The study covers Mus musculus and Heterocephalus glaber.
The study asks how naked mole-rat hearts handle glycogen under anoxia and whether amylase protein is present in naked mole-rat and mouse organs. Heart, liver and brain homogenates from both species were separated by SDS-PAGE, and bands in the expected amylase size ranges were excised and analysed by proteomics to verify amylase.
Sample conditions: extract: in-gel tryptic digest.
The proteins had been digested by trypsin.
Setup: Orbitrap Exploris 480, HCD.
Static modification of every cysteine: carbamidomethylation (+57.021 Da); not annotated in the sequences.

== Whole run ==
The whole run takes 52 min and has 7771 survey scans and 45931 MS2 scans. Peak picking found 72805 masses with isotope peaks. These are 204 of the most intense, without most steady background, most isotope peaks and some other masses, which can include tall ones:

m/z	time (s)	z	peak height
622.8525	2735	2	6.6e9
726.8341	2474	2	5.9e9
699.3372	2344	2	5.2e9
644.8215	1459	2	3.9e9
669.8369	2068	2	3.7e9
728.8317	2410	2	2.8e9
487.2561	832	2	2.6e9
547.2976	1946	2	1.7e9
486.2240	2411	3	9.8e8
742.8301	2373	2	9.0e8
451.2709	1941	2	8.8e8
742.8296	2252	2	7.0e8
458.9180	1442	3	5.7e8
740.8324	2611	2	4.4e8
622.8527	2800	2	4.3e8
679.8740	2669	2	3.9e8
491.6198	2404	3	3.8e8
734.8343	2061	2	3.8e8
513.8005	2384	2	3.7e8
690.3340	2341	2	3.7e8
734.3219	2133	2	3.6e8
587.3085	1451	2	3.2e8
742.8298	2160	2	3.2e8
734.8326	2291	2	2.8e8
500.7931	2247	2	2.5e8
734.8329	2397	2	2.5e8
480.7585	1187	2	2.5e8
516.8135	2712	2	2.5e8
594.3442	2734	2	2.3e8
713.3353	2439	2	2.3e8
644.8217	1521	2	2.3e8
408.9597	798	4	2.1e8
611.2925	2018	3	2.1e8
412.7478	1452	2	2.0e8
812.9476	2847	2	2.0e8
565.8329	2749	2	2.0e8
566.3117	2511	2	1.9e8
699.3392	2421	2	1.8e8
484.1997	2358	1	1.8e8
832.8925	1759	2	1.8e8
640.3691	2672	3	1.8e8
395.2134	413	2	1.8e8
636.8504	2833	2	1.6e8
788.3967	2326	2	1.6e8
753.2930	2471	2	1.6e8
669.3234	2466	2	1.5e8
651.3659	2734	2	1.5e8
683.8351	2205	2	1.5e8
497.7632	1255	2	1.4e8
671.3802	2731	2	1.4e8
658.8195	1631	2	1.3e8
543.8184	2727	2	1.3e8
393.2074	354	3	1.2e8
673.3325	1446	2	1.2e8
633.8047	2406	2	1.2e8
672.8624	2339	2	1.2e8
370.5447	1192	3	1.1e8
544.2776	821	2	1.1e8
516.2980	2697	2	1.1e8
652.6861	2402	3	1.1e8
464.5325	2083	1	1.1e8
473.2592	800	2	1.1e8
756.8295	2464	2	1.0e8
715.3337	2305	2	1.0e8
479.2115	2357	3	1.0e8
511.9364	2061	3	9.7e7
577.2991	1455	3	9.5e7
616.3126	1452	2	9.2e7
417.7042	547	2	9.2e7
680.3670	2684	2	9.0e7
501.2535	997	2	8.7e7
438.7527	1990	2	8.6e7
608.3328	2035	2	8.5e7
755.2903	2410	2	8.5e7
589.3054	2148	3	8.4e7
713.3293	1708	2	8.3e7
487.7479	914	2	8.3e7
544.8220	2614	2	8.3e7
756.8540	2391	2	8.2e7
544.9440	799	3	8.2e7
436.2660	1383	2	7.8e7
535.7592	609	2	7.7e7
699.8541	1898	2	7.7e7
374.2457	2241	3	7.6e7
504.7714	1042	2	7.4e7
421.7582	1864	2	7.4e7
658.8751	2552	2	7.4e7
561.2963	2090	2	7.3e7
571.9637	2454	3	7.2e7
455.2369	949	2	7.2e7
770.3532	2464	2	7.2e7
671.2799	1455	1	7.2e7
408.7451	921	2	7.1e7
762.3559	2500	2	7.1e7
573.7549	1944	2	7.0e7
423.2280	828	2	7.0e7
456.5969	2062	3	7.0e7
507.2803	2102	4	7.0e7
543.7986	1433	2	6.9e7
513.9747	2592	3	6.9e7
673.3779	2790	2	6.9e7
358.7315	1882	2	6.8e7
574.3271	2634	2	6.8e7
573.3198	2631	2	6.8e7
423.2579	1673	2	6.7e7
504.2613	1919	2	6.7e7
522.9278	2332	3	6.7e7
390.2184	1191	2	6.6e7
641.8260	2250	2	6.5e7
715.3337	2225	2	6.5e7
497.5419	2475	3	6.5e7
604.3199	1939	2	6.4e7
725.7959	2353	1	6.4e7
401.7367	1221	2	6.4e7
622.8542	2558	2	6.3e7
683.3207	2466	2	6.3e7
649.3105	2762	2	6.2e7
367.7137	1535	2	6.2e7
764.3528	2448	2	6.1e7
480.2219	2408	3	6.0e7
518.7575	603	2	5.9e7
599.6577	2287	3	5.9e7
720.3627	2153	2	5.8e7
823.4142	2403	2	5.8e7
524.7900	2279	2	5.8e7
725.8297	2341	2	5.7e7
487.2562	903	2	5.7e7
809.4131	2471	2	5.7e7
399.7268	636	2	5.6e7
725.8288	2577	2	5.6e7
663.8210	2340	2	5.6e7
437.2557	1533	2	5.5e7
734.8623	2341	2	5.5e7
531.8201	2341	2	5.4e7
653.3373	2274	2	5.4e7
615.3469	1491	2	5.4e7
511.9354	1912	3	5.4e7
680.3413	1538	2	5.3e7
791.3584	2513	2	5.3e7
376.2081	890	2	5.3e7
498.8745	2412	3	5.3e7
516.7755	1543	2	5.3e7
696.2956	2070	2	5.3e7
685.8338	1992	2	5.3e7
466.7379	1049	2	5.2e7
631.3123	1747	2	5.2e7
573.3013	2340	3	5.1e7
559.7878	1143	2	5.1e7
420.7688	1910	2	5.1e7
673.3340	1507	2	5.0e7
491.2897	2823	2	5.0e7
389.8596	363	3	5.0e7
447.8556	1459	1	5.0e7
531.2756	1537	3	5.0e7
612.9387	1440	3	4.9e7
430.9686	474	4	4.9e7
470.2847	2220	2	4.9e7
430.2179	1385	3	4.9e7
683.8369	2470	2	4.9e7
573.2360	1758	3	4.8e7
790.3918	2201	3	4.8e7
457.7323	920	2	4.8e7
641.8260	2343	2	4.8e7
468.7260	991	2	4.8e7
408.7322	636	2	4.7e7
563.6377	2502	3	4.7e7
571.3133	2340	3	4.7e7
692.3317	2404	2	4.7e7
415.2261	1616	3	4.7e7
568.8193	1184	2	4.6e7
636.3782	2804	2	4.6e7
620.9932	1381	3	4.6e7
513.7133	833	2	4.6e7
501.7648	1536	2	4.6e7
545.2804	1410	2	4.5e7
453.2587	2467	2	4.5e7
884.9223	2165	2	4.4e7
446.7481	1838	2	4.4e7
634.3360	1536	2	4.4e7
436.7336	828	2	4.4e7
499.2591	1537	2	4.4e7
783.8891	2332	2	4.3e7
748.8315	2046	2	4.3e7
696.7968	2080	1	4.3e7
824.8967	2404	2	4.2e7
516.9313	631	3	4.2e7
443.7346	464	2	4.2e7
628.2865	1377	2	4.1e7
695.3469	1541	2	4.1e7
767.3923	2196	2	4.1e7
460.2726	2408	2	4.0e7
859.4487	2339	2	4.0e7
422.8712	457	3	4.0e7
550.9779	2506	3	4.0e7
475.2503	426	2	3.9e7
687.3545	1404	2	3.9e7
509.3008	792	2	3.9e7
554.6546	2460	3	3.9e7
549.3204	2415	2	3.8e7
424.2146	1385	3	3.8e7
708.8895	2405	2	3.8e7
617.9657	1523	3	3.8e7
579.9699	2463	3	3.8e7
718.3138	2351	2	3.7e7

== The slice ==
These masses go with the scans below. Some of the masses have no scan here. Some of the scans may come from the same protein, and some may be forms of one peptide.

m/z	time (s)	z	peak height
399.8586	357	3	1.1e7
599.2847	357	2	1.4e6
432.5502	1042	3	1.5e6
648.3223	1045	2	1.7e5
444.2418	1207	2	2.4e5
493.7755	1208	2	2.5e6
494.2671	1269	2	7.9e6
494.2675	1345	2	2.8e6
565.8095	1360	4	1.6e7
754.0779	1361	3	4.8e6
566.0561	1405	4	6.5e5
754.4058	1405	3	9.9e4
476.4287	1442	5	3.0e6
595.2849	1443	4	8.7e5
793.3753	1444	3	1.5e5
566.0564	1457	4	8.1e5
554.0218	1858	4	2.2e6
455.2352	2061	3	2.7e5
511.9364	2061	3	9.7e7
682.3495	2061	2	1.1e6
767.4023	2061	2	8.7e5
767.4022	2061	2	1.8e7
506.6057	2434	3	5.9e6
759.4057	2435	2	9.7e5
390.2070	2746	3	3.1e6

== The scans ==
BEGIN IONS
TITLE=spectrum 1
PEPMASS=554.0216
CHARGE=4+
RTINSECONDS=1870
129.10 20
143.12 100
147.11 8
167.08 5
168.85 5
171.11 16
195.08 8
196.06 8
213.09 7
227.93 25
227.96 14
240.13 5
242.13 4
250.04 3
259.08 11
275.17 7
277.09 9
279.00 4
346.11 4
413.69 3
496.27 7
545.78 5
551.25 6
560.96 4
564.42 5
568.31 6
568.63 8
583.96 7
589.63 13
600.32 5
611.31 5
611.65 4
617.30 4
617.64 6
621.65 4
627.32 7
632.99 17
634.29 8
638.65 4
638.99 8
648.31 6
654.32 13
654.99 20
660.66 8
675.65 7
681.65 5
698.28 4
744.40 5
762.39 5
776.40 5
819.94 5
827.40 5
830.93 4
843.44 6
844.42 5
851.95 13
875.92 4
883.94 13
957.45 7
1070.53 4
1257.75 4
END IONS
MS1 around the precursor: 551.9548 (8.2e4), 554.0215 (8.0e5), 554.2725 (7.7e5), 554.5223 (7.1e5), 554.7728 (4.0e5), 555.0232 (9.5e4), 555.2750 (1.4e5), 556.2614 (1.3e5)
Plausible peptides:
1. GIEM(+15.99)SEVRLNLEKMM(+31.99)EQK (20%)
2. GIEM(+15.99)SEVRLNLEKM(+31.99)MEQK (20%)
Protein: Dihydrolipoyl dehydrogenase (DLD, G5C2C6, Heterocephalus glaber), if the peptide is right
What each peak is for the leading candidate: {"129.10": "y1-H2O", "143.12": "a2", "147.11": "y1", "171.11": "b2", "275.17": "y2", "413.69": "y6 2+", "589.63": "y14 3+", "638.65": "y15 3+", "648.31": "y10 2+", "681.65": "y16 3+", "698.28": "y5", "883.94": "y14 2+", "957.45": "y15 2+"}

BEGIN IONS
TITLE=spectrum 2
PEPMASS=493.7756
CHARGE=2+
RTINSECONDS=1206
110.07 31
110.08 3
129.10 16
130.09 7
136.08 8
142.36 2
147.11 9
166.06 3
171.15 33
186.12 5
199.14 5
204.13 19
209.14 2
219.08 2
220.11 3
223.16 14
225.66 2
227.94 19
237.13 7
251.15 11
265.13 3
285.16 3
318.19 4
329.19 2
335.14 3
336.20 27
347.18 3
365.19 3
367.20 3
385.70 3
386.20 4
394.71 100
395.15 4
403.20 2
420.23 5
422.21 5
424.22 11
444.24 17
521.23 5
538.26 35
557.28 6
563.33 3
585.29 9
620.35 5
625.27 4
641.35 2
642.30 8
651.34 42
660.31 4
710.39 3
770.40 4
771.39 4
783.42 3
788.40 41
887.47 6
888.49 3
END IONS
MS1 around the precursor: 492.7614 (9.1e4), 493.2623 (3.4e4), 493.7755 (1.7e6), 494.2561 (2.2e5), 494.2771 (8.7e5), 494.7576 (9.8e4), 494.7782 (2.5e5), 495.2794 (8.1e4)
Plausible peptides:
1. VVHINGYGK (99%)
Protein: Dihydrolipoyl dehydrogenase (DLD, G5C2C6, Heterocephalus glaber)
What each peak is: {"110.07": "immonium H", "129.10": "y1-H2O", "130.09": "y1-NH3", "136.08": "immonium Y", "147.11": "y1", "171.15": "a2", "186.12": "y2-H2O", "199.14": "b2", "204.13": "y2", "209.14": "VH-CO internal", "223.16": "HI-CO internal", "237.13": "VH internal", "251.15": "HI internal", "285.16": "ING internal", "318.19": "b3-H2O", "335.14": "NGY internal", "336.20": "b3", "367.20": "y3", "386.20": "y7-NH3 2+", "394.71": "y7 2+", "422.21": "HING internal", "424.22": "y4", "444.24": "y8 2+", "521.23": "y5-NH3", "538.26": "y5", "563.33": "b5", "620.35": "b6", "651.34": "y6", "771.39": "y7-NH3", "783.42": "b7", "788.40": "y7", "887.47": "y8"}

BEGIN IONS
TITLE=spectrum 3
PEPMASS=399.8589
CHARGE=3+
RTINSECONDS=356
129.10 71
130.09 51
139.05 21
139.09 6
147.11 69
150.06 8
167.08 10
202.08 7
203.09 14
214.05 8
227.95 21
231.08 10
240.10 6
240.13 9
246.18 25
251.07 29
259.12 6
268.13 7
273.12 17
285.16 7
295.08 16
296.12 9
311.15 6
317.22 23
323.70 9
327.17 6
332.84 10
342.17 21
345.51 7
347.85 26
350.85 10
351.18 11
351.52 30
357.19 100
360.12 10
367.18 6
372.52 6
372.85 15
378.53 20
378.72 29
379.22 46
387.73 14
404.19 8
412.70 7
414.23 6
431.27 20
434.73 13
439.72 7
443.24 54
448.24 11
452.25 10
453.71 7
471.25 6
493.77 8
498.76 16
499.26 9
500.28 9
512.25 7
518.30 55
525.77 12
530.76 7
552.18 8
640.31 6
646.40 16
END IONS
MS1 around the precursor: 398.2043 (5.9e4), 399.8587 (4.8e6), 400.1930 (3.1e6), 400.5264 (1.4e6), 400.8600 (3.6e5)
Plausible peptides:
1. M(+15.99)M(+15.99)EQKSNAVK (99%)
Protein: Dihydrolipoyl dehydrogenase (DLD, G5C2C6, Heterocephalus glaber)
What each peak is: {"129.10": "y1-H2O", "130.09": "y1-NH3", "147.11": "y1", "202.08": "SN internal", "231.08": "b2-CH4SO", "246.18": "y2", "273.12": "SNA internal", "285.16": "NAV internal", "295.08": "b2", "317.22": "y3", "323.70": "y6 2+", "350.85": "y9 3+", "351.18": "y9 3+ isotope", "360.12": "b3-CH4SO", "378.53": "precursor-CH4SO 3+", "378.72": "y7-H2O 2+", "379.22": "y7-NH3 2+", "387.73": "y7 2+", "414.23": "y4-NH3", "431.27": "y4", "443.24": "y8-H2O 2+", "452.25": "y8 2+", "493.77": "y9-CH4SO 2+", "500.28": "y5-H2O", "518.30": "y5", "525.77": "y9 2+", "552.18": "b4", "646.40": "y6"}

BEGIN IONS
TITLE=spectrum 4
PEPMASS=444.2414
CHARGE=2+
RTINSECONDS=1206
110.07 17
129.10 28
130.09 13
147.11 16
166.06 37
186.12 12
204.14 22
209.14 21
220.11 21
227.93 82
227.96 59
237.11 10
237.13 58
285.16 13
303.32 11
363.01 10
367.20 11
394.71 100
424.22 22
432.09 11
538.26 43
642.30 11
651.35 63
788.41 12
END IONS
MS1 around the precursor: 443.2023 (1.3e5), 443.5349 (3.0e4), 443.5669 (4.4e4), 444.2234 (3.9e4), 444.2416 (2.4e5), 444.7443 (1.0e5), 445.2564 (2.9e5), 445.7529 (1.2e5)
Against scan 2, the neutral mass is about 99.07 Da lighter. The two peak together, so the shorter may have broken off the longer in the ion source. Recurring here: that scan's y1, y2, y3, y4, y5, y6, y7 and y7 2+. Moved by the same mass: that scan's b3 to 237.13 (b2 here).
Plausible peptides:
1. VHINGYGK (99%)
Protein: Dihydrolipoyl dehydrogenase (DLD, G5C2C6, Heterocephalus glaber)
What each peak is: {"110.07": "immonium H", "129.10": "y1-H2O", "130.09": "y1-NH3", "147.11": "y1", "186.12": "y2-H2O", "204.14": "y2", "209.14": "a2", "237.13": "b2", "285.16": "ING internal", "367.20": "y3", "394.71": "y7 2+", "424.22": "y4", "538.26": "y5", "651.35": "y6", "788.41": "y7"}

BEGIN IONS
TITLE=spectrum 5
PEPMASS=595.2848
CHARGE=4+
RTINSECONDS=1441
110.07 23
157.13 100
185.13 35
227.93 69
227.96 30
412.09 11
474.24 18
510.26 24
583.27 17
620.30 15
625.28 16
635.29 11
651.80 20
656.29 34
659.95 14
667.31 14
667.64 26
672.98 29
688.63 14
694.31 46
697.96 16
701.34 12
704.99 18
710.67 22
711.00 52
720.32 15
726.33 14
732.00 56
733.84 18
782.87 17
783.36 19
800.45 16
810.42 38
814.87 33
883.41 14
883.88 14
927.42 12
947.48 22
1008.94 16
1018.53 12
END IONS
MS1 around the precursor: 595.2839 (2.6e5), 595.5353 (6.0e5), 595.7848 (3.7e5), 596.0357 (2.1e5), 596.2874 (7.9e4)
Plausible peptides:
1. ALLNNSHYYHM(+15.99)AHGKDFTSR (99%)
Protein: Dihydrolipoyl dehydrogenase (DLD, G5C2C6, Heterocephalus glaber)
What each peak is: {"110.07": "immonium H", "157.13": "a2", "185.13": "b2", "474.24": "y8 2+", "510.26": "y4", "583.27": "y10 2+", "625.28": "y5", "651.80": "y11 2+", "656.29": "y16 3+", "694.31": "y17 3+", "732.00": "y18 3+", "782.87": "y13-CH4SO 2+", "810.42": "y7", "814.87": "y13 2+", "883.41": "y14 2+", "947.48": "y8", "1018.53": "y9"}

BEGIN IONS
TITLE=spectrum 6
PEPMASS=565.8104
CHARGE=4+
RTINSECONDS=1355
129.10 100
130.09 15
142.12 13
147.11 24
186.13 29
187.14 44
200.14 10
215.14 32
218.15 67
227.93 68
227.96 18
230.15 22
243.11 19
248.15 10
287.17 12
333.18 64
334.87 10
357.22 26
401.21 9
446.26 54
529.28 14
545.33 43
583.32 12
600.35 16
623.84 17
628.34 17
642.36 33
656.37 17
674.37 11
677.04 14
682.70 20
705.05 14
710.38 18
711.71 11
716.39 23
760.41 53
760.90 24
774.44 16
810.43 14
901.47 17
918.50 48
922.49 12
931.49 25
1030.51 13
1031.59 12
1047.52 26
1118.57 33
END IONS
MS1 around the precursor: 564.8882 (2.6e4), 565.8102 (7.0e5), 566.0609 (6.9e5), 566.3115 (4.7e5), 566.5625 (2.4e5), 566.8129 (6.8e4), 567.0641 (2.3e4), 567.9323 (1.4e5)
Plausible peptides:
1. ITGKNQVTATKAEGSTQVIDAK (99%)
Protein: Dihydrolipoyl dehydrogenase (DLD, G5C2C6, Heterocephalus glaber)
What each peak is: {"129.10": "y1-H2O", "130.09": "y1-NH3", "147.11": "y1", "186.13": "GK internal", "187.14": "a2", "200.14": "y2-H2O", "215.14": "b2", "218.15": "y2", "230.15": "TK internal", "243.11": "NQ internal", "287.17": "TGK internal", "333.18": "y3", "401.21": "TGKN internal", "446.26": "y4", "545.33": "y5", "623.84": "y12 2+", "642.36": "b6", "656.37": "y6-NH3", "674.37": "y13 2+", "682.70": "y20 3+", "716.39": "y21 3+", "760.41": "y15 2+", "774.44": "y7", "901.47": "y9-NH3", "918.50": "y9", "922.49": "y18-NH3 2+", "1030.51": "y10-NH3", "1047.52": "y10", "1118.57": "y11"}

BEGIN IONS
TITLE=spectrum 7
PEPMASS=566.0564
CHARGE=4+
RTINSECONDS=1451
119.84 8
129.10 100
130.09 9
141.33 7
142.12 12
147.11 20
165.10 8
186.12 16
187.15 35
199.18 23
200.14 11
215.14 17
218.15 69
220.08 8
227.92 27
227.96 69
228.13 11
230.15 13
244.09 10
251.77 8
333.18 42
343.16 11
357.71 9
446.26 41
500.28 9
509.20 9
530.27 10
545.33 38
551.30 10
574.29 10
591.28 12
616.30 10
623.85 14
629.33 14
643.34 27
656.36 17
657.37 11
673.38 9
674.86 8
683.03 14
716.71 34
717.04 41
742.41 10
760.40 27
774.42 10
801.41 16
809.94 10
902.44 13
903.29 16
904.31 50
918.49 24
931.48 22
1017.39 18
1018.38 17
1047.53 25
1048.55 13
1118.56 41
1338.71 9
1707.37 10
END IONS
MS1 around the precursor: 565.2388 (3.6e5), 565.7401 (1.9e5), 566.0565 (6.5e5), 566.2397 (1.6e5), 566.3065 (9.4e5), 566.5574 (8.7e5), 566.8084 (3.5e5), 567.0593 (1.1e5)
Against scan 6, the neutral mass is about 0.98 Da heavier. Recurring here: that scan's y3, y4, y5, y9, y10, y11, y12 2+ and y15 2+. Shifted by that mass, divided by the ion's charge: scan 6's b6 to 643.34, y20 3+ to 683.03, y21 3+ to 716.71.
Plausible peptides:
1. ITGKN(+0.98)QVTATKAEGSTQVIDAK (60%)
2. ITGKNQ(+0.98)VTATKAEGSTQVIDAK (40%)
Protein: Dihydrolipoyl dehydrogenase (DLD, G5C2C6, Heterocephalus glaber)
What each peak is for the leading candidate: {"129.10": "y1-H2O", "130.09": "y1-NH3", "147.11": "y1", "186.12": "GK internal", "187.15": "a2", "200.14": "y2-H2O", "215.14": "b2", "218.15": "y2", "228.13": "QV internal", "230.15": "TK internal", "244.09": "N(+0.98)Q internal", "333.18": "y3", "343.16": "N(+0.98)QV internal", "446.26": "y4", "545.33": "y5", "623.85": "y12 2+", "643.34": "b6", "656.36": "y6-NH3", "673.38": "y6", "683.03": "y20 3+", "716.71": "y21 3+", "742.41": "b7", "760.40": "y15 2+", "801.41": "y16-NH3 2+", "809.94": "y16 2+", "918.49": "y9", "931.48": "y18 2+", "1047.53": "y10", "1118.56": "y11"}

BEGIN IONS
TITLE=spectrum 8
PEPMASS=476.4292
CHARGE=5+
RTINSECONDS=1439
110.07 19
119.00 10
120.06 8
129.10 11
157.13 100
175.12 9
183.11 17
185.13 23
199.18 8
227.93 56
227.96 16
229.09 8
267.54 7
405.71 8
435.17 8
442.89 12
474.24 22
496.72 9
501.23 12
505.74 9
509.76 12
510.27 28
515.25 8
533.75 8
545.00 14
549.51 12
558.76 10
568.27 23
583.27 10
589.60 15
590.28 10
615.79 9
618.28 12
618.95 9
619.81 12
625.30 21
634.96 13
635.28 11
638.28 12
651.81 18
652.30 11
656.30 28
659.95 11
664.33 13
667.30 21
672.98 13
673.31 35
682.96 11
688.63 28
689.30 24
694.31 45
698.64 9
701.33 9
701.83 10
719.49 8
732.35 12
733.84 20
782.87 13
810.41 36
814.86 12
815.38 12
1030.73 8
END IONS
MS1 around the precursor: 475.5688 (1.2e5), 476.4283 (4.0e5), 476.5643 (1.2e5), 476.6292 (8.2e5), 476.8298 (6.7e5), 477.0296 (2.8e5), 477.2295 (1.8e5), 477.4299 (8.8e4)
The same neutral mass as scan 5, in a different charge state and at about the same time. Shared peaks include that scan's y4, y7, y8 2+, y10 2+, y11 2+, y13 2+, y16 3+ and y17 3+.
Plausible peptides:
1. ALLNNSHYYHM(+15.99)AHGKDFTSR (99%)
Protein: Dihydrolipoyl dehydrogenase (DLD, G5C2C6, Heterocephalus glaber)
What each peak is: {"110.07": "immonium H", "157.13": "a2", "175.12": "y1", "185.13": "b2", "229.09": "NN internal", "405.71": "y7 2+", "474.24": "y8 2+", "509.76": "y9 2+", "510.27": "y4", "583.27": "y10 2+", "618.28": "y15 3+", "619.81": "y11-CH4SO 2+", "625.30": "y5", "651.81": "y11 2+", "656.30": "y16 3+", "694.31": "y17 3+", "782.87": "y13-CH4SO 2+", "810.41": "y7", "814.86": "y13 2+"}

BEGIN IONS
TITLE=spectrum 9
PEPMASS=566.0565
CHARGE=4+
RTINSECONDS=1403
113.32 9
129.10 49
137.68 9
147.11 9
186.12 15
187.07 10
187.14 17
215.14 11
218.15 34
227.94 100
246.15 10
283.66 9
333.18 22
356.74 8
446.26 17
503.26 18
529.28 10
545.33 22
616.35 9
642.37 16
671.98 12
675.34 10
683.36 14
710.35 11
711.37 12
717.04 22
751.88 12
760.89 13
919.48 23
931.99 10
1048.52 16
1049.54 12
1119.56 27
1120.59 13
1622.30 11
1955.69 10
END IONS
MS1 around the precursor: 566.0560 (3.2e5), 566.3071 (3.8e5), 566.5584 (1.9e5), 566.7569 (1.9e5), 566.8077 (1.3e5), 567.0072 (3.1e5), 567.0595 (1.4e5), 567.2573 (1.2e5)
Against scan 6, this peptide measures about 0.98 Da heavier. Shared peaks include scan 6's b2, y1, y2, y3, y4 and y5. Moved by the same mass, divided by the ion's charge: scan 6's y9 to 919.48, y10 to 1048.52, y11 to 1119.56, y15 2+ to 760.89.
Plausible peptides:
1. ITGKNQVTATKAEGSTQ(+0.98)VIDAK (85%)
Protein: Dihydrolipoyl dehydrogenase (DLD, G5C2C6, Heterocephalus glaber)
What each peak is: {"129.10": "y1-H2O", "147.11": "y1", "187.14": "a2", "215.14": "b2", "218.15": "y2", "333.18": "y3", "446.26": "y4", "545.33": "y5", "751.88": "y15-H2O 2+", "760.89": "y15 2+", "919.48": "y9", "1048.52": "y10", "1049.54": "b21-NH3 2+", "1119.56": "y11"}

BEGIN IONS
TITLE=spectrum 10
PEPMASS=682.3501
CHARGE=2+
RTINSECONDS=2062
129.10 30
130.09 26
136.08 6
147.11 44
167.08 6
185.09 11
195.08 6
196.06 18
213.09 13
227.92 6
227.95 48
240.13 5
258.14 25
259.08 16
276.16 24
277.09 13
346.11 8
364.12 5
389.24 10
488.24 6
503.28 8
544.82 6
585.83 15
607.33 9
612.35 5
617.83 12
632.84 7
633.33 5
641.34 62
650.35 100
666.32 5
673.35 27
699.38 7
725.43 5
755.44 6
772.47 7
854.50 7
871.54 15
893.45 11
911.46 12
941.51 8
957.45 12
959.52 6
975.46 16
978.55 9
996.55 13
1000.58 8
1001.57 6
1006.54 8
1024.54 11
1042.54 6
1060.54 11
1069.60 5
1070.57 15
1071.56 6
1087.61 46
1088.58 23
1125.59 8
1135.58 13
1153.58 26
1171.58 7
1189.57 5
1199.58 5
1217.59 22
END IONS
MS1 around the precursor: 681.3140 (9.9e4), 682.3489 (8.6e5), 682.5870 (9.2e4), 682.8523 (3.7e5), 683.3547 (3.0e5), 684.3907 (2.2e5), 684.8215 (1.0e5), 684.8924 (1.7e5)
Plausible peptides:
1. EM(+15.99)SEVRLNLEK (99%)
Protein: Dihydrolipoyl dehydrogenase (DLD, G5C2C6, Heterocephalus glaber)
What each peak is: {"129.10": "y1-H2O", "130.09": "y1-NH3", "147.11": "y1", "213.09": "b2-CH4SO", "258.14": "y2-H2O", "259.08": "b2-H2O", "276.16": "y2", "277.09": "b2", "346.11": "b3-H2O", "364.12": "b3", "389.24": "y3", "488.24": "b8 2+", "503.28": "y4", "585.83": "y10-CH4SO 2+", "617.83": "y10 2+", "650.35": "precursor-CH4SO 2+", "673.35": "precursor-H2O 2+", "755.44": "y6-NH3", "772.47": "y6", "871.54": "y7", "911.46": "b8-CH4SO", "957.45": "b8-H2O", "975.46": "b8", "1000.58": "y8", "1069.60": "y9-H2O", "1087.61": "y9", "1153.58": "b10-CH4SO", "1199.58": "b10-H2O", "1217.59": "b10"}

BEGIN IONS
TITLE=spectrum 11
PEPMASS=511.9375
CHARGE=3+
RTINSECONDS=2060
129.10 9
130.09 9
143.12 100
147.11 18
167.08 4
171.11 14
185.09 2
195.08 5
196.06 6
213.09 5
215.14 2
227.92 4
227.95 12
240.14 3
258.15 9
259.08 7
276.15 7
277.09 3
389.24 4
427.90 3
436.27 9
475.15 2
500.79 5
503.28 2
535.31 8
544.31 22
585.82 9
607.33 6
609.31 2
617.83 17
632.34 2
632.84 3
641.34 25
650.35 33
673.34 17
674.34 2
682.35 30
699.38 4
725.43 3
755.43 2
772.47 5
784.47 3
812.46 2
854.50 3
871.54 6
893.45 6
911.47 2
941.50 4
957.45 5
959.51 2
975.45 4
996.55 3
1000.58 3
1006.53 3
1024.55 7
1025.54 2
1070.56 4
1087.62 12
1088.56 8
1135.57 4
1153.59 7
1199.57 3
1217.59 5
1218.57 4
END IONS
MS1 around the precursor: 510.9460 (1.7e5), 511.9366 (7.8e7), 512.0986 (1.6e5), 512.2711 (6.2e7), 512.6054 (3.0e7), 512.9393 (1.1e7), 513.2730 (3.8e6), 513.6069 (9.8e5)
Against scan 10, this peptide measures about 170.11 Da heavier. The two peak together, so the shorter may have broken off the longer in the ion source. Recurring here: scan 10's y2, y3, y4, y6, y7, y8, y9 and y10 2+.
Plausible peptides:
1. GIEM(+15.99)SEVRLNLEK (99%)
Protein: Dihydrolipoyl dehydrogenase (DLD, G5C2C6, Heterocephalus glaber)
What each peak is: {"129.10": "y1-H2O", "130.09": "y1-NH3", "143.12": "a2", "147.11": "y1", "171.11": "b2", "258.15": "y2-H2O", "259.08": "EM(+15.99)-H2O internal", "276.15": "y2", "277.09": "EM(+15.99) internal", "389.24": "y3", "436.27": "y7 2+", "500.79": "y8 2+", "503.28": "y4", "535.31": "y9-H2O 2+", "544.31": "y9 2+", "609.31": "y10-NH3 2+", "617.83": "y10 2+", "650.35": "y11-CH4SO 2+", "673.34": "y11-H2O 2+", "682.35": "y11 2+", "772.47": "y6", "871.54": "y7", "1000.58": "y8", "1087.62": "y9"}

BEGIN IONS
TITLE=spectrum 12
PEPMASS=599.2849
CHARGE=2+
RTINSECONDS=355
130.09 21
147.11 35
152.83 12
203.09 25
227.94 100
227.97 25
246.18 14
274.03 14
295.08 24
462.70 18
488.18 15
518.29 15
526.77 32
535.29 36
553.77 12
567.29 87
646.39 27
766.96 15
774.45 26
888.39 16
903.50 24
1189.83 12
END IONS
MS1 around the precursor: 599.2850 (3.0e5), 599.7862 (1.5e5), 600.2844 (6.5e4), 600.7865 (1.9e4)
Same neutral mass as scan 3, at another charge and at about the same time. Recurring here: scan 3's b2, y1, y2, y5 and y6.
Plausible peptides:
1. M(+15.99)M(+15.99)EQKSNAVK (99%)
Protein: Dihydrolipoyl dehydrogenase (DLD, G5C2C6, Heterocephalus glaber)
What each peak is: {"130.09": "y1-NH3", "147.11": "y1", "246.18": "y2", "295.08": "b2", "488.18": "b4-CH4SO", "518.29": "y5", "567.29": "precursor-CH4SO 2+", "646.39": "y6", "774.45": "y7", "888.39": "b8-CH4SO", "903.50": "y8"}

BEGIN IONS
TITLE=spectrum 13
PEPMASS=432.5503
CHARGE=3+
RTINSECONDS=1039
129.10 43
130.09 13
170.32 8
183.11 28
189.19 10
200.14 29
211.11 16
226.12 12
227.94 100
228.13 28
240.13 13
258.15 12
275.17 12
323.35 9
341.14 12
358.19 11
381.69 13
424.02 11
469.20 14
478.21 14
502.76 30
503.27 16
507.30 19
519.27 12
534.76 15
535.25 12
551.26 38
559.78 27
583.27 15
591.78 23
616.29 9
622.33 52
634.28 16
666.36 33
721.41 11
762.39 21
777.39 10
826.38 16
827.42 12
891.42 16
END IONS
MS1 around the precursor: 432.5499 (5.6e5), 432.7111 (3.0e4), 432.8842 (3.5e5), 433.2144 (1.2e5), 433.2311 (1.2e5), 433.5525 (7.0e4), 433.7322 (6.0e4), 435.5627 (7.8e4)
Plausible peptides:
1. LNLEKM(+15.99)M(+15.99)EQK (90%)
Protein: Dihydrolipoyl dehydrogenase (DLD, G5C2C6, Heterocephalus glaber)
What each peak is: {"129.10": "y1-H2O", "130.09": "y1-NH3", "200.14": "a2", "211.11": "b2-NH3", "228.13": "b2", "258.15": "y2-NH3", "275.17": "y2", "341.14": "y5-NH3 2+", "469.20": "y7-H2O 2+", "478.21": "y7 2+", "502.76": "y8-CH4SO 2+", "534.76": "y8 2+", "551.26": "y4", "559.78": "y9-CH4SO 2+", "583.27": "y9-NH3 2+", "591.78": "y9 2+", "762.39": "y6-CH4SO", "826.38": "y6", "891.42": "y7-CH4SO"}

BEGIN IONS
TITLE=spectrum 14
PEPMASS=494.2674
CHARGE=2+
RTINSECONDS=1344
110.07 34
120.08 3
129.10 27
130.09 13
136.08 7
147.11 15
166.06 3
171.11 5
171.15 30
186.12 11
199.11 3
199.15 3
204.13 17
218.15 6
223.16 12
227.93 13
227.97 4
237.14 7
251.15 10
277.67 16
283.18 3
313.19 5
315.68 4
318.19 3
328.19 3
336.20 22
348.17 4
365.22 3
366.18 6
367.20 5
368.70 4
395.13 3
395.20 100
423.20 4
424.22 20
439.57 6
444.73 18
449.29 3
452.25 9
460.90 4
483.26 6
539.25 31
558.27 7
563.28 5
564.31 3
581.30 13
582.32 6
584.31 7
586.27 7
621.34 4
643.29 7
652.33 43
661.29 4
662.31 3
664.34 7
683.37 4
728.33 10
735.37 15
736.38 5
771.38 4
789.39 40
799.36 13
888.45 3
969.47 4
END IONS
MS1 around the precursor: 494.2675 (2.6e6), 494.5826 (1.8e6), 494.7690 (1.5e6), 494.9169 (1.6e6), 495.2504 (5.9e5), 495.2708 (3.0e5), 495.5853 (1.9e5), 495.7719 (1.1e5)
Against scan 2, the neutral mass is about 0.98 Da heavier. Recurring here: that scan's b2, b3, y1, y2, y3 and y4. Shifted by that mass: scan 2's b5 to 564.31, b6 to 621.34, y5 to 539.25, y6 to 652.33, y7 to 789.39.
Plausible peptides:
1. VVHIN(+0.98)GYGK (99%)
Protein: Dihydrolipoyl dehydrogenase (DLD, G5C2C6, Heterocephalus glaber)
What each peak is: {"110.07": "immonium H", "129.10": "y1-H2O", "130.09": "y1-NH3", "136.08": "immonium Y", "147.11": "y1", "171.15": "a2", "186.12": "y2-H2O", "199.15": "b2", "204.13": "y2", "223.16": "HI-CO internal", "237.14": "VH internal", "251.15": "HI internal", "318.19": "b3-H2O", "336.20": "b3", "366.18": "HIN(+0.98) internal", "367.20": "y3", "395.20": "y7 2+", "423.20": "HIN(+0.98)G internal", "424.22": "y4", "444.73": "y8 2+", "449.29": "b4", "539.25": "y5", "564.31": "b5", "621.34": "b6", "652.33": "y6", "789.39": "y7", "888.45": "y8"}

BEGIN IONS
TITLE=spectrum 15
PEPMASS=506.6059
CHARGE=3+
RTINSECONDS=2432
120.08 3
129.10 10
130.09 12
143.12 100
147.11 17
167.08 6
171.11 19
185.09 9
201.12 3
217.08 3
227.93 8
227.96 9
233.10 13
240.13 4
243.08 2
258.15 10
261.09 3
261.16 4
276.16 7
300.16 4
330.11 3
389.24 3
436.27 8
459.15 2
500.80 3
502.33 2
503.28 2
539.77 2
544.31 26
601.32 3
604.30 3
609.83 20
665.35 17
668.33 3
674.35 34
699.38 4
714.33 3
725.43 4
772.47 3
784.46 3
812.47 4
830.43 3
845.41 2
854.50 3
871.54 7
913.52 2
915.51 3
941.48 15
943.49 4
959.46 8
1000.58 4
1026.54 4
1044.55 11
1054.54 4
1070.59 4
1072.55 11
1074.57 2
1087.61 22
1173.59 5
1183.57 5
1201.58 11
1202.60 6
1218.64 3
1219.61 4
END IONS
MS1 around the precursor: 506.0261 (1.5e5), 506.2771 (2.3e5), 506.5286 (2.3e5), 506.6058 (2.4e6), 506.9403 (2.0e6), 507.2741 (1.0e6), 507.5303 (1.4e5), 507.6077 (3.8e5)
Compared with scan 11, this peptide measures about 15.99 Da lighter. Recurring here: scan 11's y4, y6, y7, y7 2+, y8, y8 2+, y9 and y9 2+. Shifted by that mass, divided by the ion's charge: scan 11's y10 2+ to 609.83, y11 2+ to 674.35.
Plausible peptides:
1. GIEMSEVRLNLEK (99%)
Protein: Dihydrolipoyl dehydrogenase (DLD, G5C2C6, Heterocephalus glaber)
What each peak is: {"129.10": "y1-H2O", "130.09": "y1-NH3", "143.12": "a2", "147.11": "y1", "171.11": "b2", "217.08": "SE internal", "233.10": "EM-CO internal", "243.08": "EM-H2O internal", "258.15": "y2-H2O", "261.09": "EM internal", "276.16": "y2", "300.16": "b3", "389.24": "y3", "436.27": "y7 2+", "500.80": "y8 2+", "503.28": "y4", "544.31": "y9 2+", "601.32": "y10-NH3 2+", "609.83": "y10 2+", "665.35": "y11-H2O 2+", "674.35": "y11 2+", "772.47": "y6", "854.50": "y7-NH3", "871.54": "y7", "1000.58": "y8", "1070.59": "y9-NH3", "1087.61": "y9", "1218.64": "y10"}

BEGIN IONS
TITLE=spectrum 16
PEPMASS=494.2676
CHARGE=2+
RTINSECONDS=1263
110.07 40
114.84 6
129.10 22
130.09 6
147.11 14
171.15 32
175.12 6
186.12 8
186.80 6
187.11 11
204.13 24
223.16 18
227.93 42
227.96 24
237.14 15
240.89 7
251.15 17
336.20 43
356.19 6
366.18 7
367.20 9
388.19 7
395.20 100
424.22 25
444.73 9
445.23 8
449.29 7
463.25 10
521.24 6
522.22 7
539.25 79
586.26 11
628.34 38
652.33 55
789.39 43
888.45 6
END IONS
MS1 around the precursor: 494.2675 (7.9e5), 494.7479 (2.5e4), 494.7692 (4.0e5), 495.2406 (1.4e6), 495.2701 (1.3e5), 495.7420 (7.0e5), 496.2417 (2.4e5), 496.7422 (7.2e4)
The same precursor as scan 14. Recurring here: that scan's y3, y4, y5, y6, y7, y7 2+, y8 and y8 2+.
Plausible peptides:
1. VVHIN(+0.98)GYGK (99%)
Protein: Dihydrolipoyl dehydrogenase (DLD, G5C2C6, Heterocephalus glaber)
What each peak is: {"110.07": "immonium H", "129.10": "y1-H2O", "130.09": "y1-NH3", "147.11": "y1", "171.15": "a2", "186.12": "y2-H2O", "187.11": "y2-NH3", "204.13": "y2", "223.16": "HI-CO internal", "237.14": "VH internal", "251.15": "HI internal", "336.20": "b3", "367.20": "y3", "395.20": "y7 2+", "424.22": "y4", "444.73": "y8 2+", "449.29": "b4", "522.22": "y5-NH3", "539.25": "y5", "652.33": "y6", "789.39": "y7", "888.45": "y8"}

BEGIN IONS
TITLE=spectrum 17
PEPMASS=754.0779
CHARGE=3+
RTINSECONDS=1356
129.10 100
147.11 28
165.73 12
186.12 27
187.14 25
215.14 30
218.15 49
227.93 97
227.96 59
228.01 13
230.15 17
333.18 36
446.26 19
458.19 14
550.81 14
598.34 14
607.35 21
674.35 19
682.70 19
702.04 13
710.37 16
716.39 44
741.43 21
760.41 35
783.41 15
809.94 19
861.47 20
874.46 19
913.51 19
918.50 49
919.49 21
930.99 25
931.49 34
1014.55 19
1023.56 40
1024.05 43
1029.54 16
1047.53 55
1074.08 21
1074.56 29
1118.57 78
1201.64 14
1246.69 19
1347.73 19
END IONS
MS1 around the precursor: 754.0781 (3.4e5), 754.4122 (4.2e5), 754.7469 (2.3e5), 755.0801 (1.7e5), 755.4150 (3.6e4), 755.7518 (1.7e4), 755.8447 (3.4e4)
The same neutral mass as scan 6, in a different charge state and at about the same time. The peaks in common include scan 6's y2, y3, y4, y9, y10, y11, y15 2+ and y21 3+.
Plausible peptides:
1. ITGKNQVTATKAEGSTQVIDAK (99%)
Protein: Dihydrolipoyl dehydrogenase (DLD, G5C2C6, Heterocephalus glaber)
What each peak is: {"129.10": "y1-H2O", "147.11": "y1", "186.12": "GK internal", "187.14": "a2", "215.14": "b2", "218.15": "y2", "230.15": "TK internal", "333.18": "y3", "446.26": "y4", "598.34": "b12-H2O 2+", "607.35": "b12 2+", "674.35": "y13 2+", "716.39": "y21 3+", "741.43": "b7", "760.41": "y15 2+", "809.94": "y16 2+", "861.47": "y8", "913.51": "b9", "918.50": "y9", "930.99": "y18 2+", "931.49": "y18 2+ isotope", "1014.55": "b10", "1023.56": "y20 2+", "1029.54": "y10-H2O", "1047.53": "y10", "1074.08": "y21 2+", "1118.57": "y11", "1246.69": "y12", "1347.73": "y13"}

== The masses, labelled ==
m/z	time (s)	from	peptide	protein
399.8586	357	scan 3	M(+15.99)M(+15.99)EQKSNAVK	DLD
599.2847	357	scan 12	M(+15.99)M(+15.99)EQKSNAVK	DLD
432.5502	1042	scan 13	LNLEKM(+15.99)M(+15.99)EQK	DLD
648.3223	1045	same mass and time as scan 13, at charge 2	LNLEKM(+15.99)M(+15.99)EQK	DLD
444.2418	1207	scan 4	VHINGYGK	DLD
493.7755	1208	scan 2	VVHINGYGK	DLD
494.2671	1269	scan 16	VVHIN(+0.98)GYGK	DLD
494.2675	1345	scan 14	VVHIN(+0.98)GYGK	DLD
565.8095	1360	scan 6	ITGKNQVTATKAEGSTQVIDAK	DLD
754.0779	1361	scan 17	ITGKNQVTATKAEGSTQVIDAK	DLD
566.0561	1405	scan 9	ITGKNQVTATKAEGSTQ(+0.98)VIDAK	DLD
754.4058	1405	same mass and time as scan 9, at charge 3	ITGKNQVTATKAEGSTQ(+0.98)VIDAK	DLD
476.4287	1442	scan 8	ALLNNSHYYHM(+15.99)AHGKDFTSR	DLD
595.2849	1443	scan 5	ALLNNSHYYHM(+15.99)AHGKDFTSR	DLD
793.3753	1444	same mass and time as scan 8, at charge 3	ALLNNSHYYHM(+15.99)AHGKDFTSR	DLD
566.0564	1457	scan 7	ITGKN(+0.98)QVTATKAEGSTQVIDAK (site uncertain)	DLD
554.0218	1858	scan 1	GIEM(+15.99)SEVRLNLEKMM(+31.99)EQK (only a guess)	DLD, if the peptide is right
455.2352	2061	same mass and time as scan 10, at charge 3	EM(+15.99)SEVRLNLEK	DLD
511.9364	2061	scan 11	GIEM(+15.99)SEVRLNLEK	DLD
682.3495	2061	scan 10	EM(+15.99)SEVRLNLEK	DLD
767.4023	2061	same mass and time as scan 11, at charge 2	GIEM(+15.99)SEVRLNLEK	DLD
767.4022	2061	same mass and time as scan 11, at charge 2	GIEM(+15.99)SEVRLNLEK	DLD
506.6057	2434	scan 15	GIEMSEVRLNLEK	DLD
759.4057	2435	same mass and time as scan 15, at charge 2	GIEMSEVRLNLEK	DLD
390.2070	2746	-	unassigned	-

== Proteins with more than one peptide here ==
- Scans 2, 3, 4, 5, 6, 7, 8, 9, 10, 11, 12, 13, 14, 15, 16 and 17: 8 peptides of Dihydrolipoyl dehydrogenase (DLD, G5C2C6, Heterocephalus glaber). These scans cover residues 90-132 and 147-177 of its 509 residues. Scan 1 may belong here too.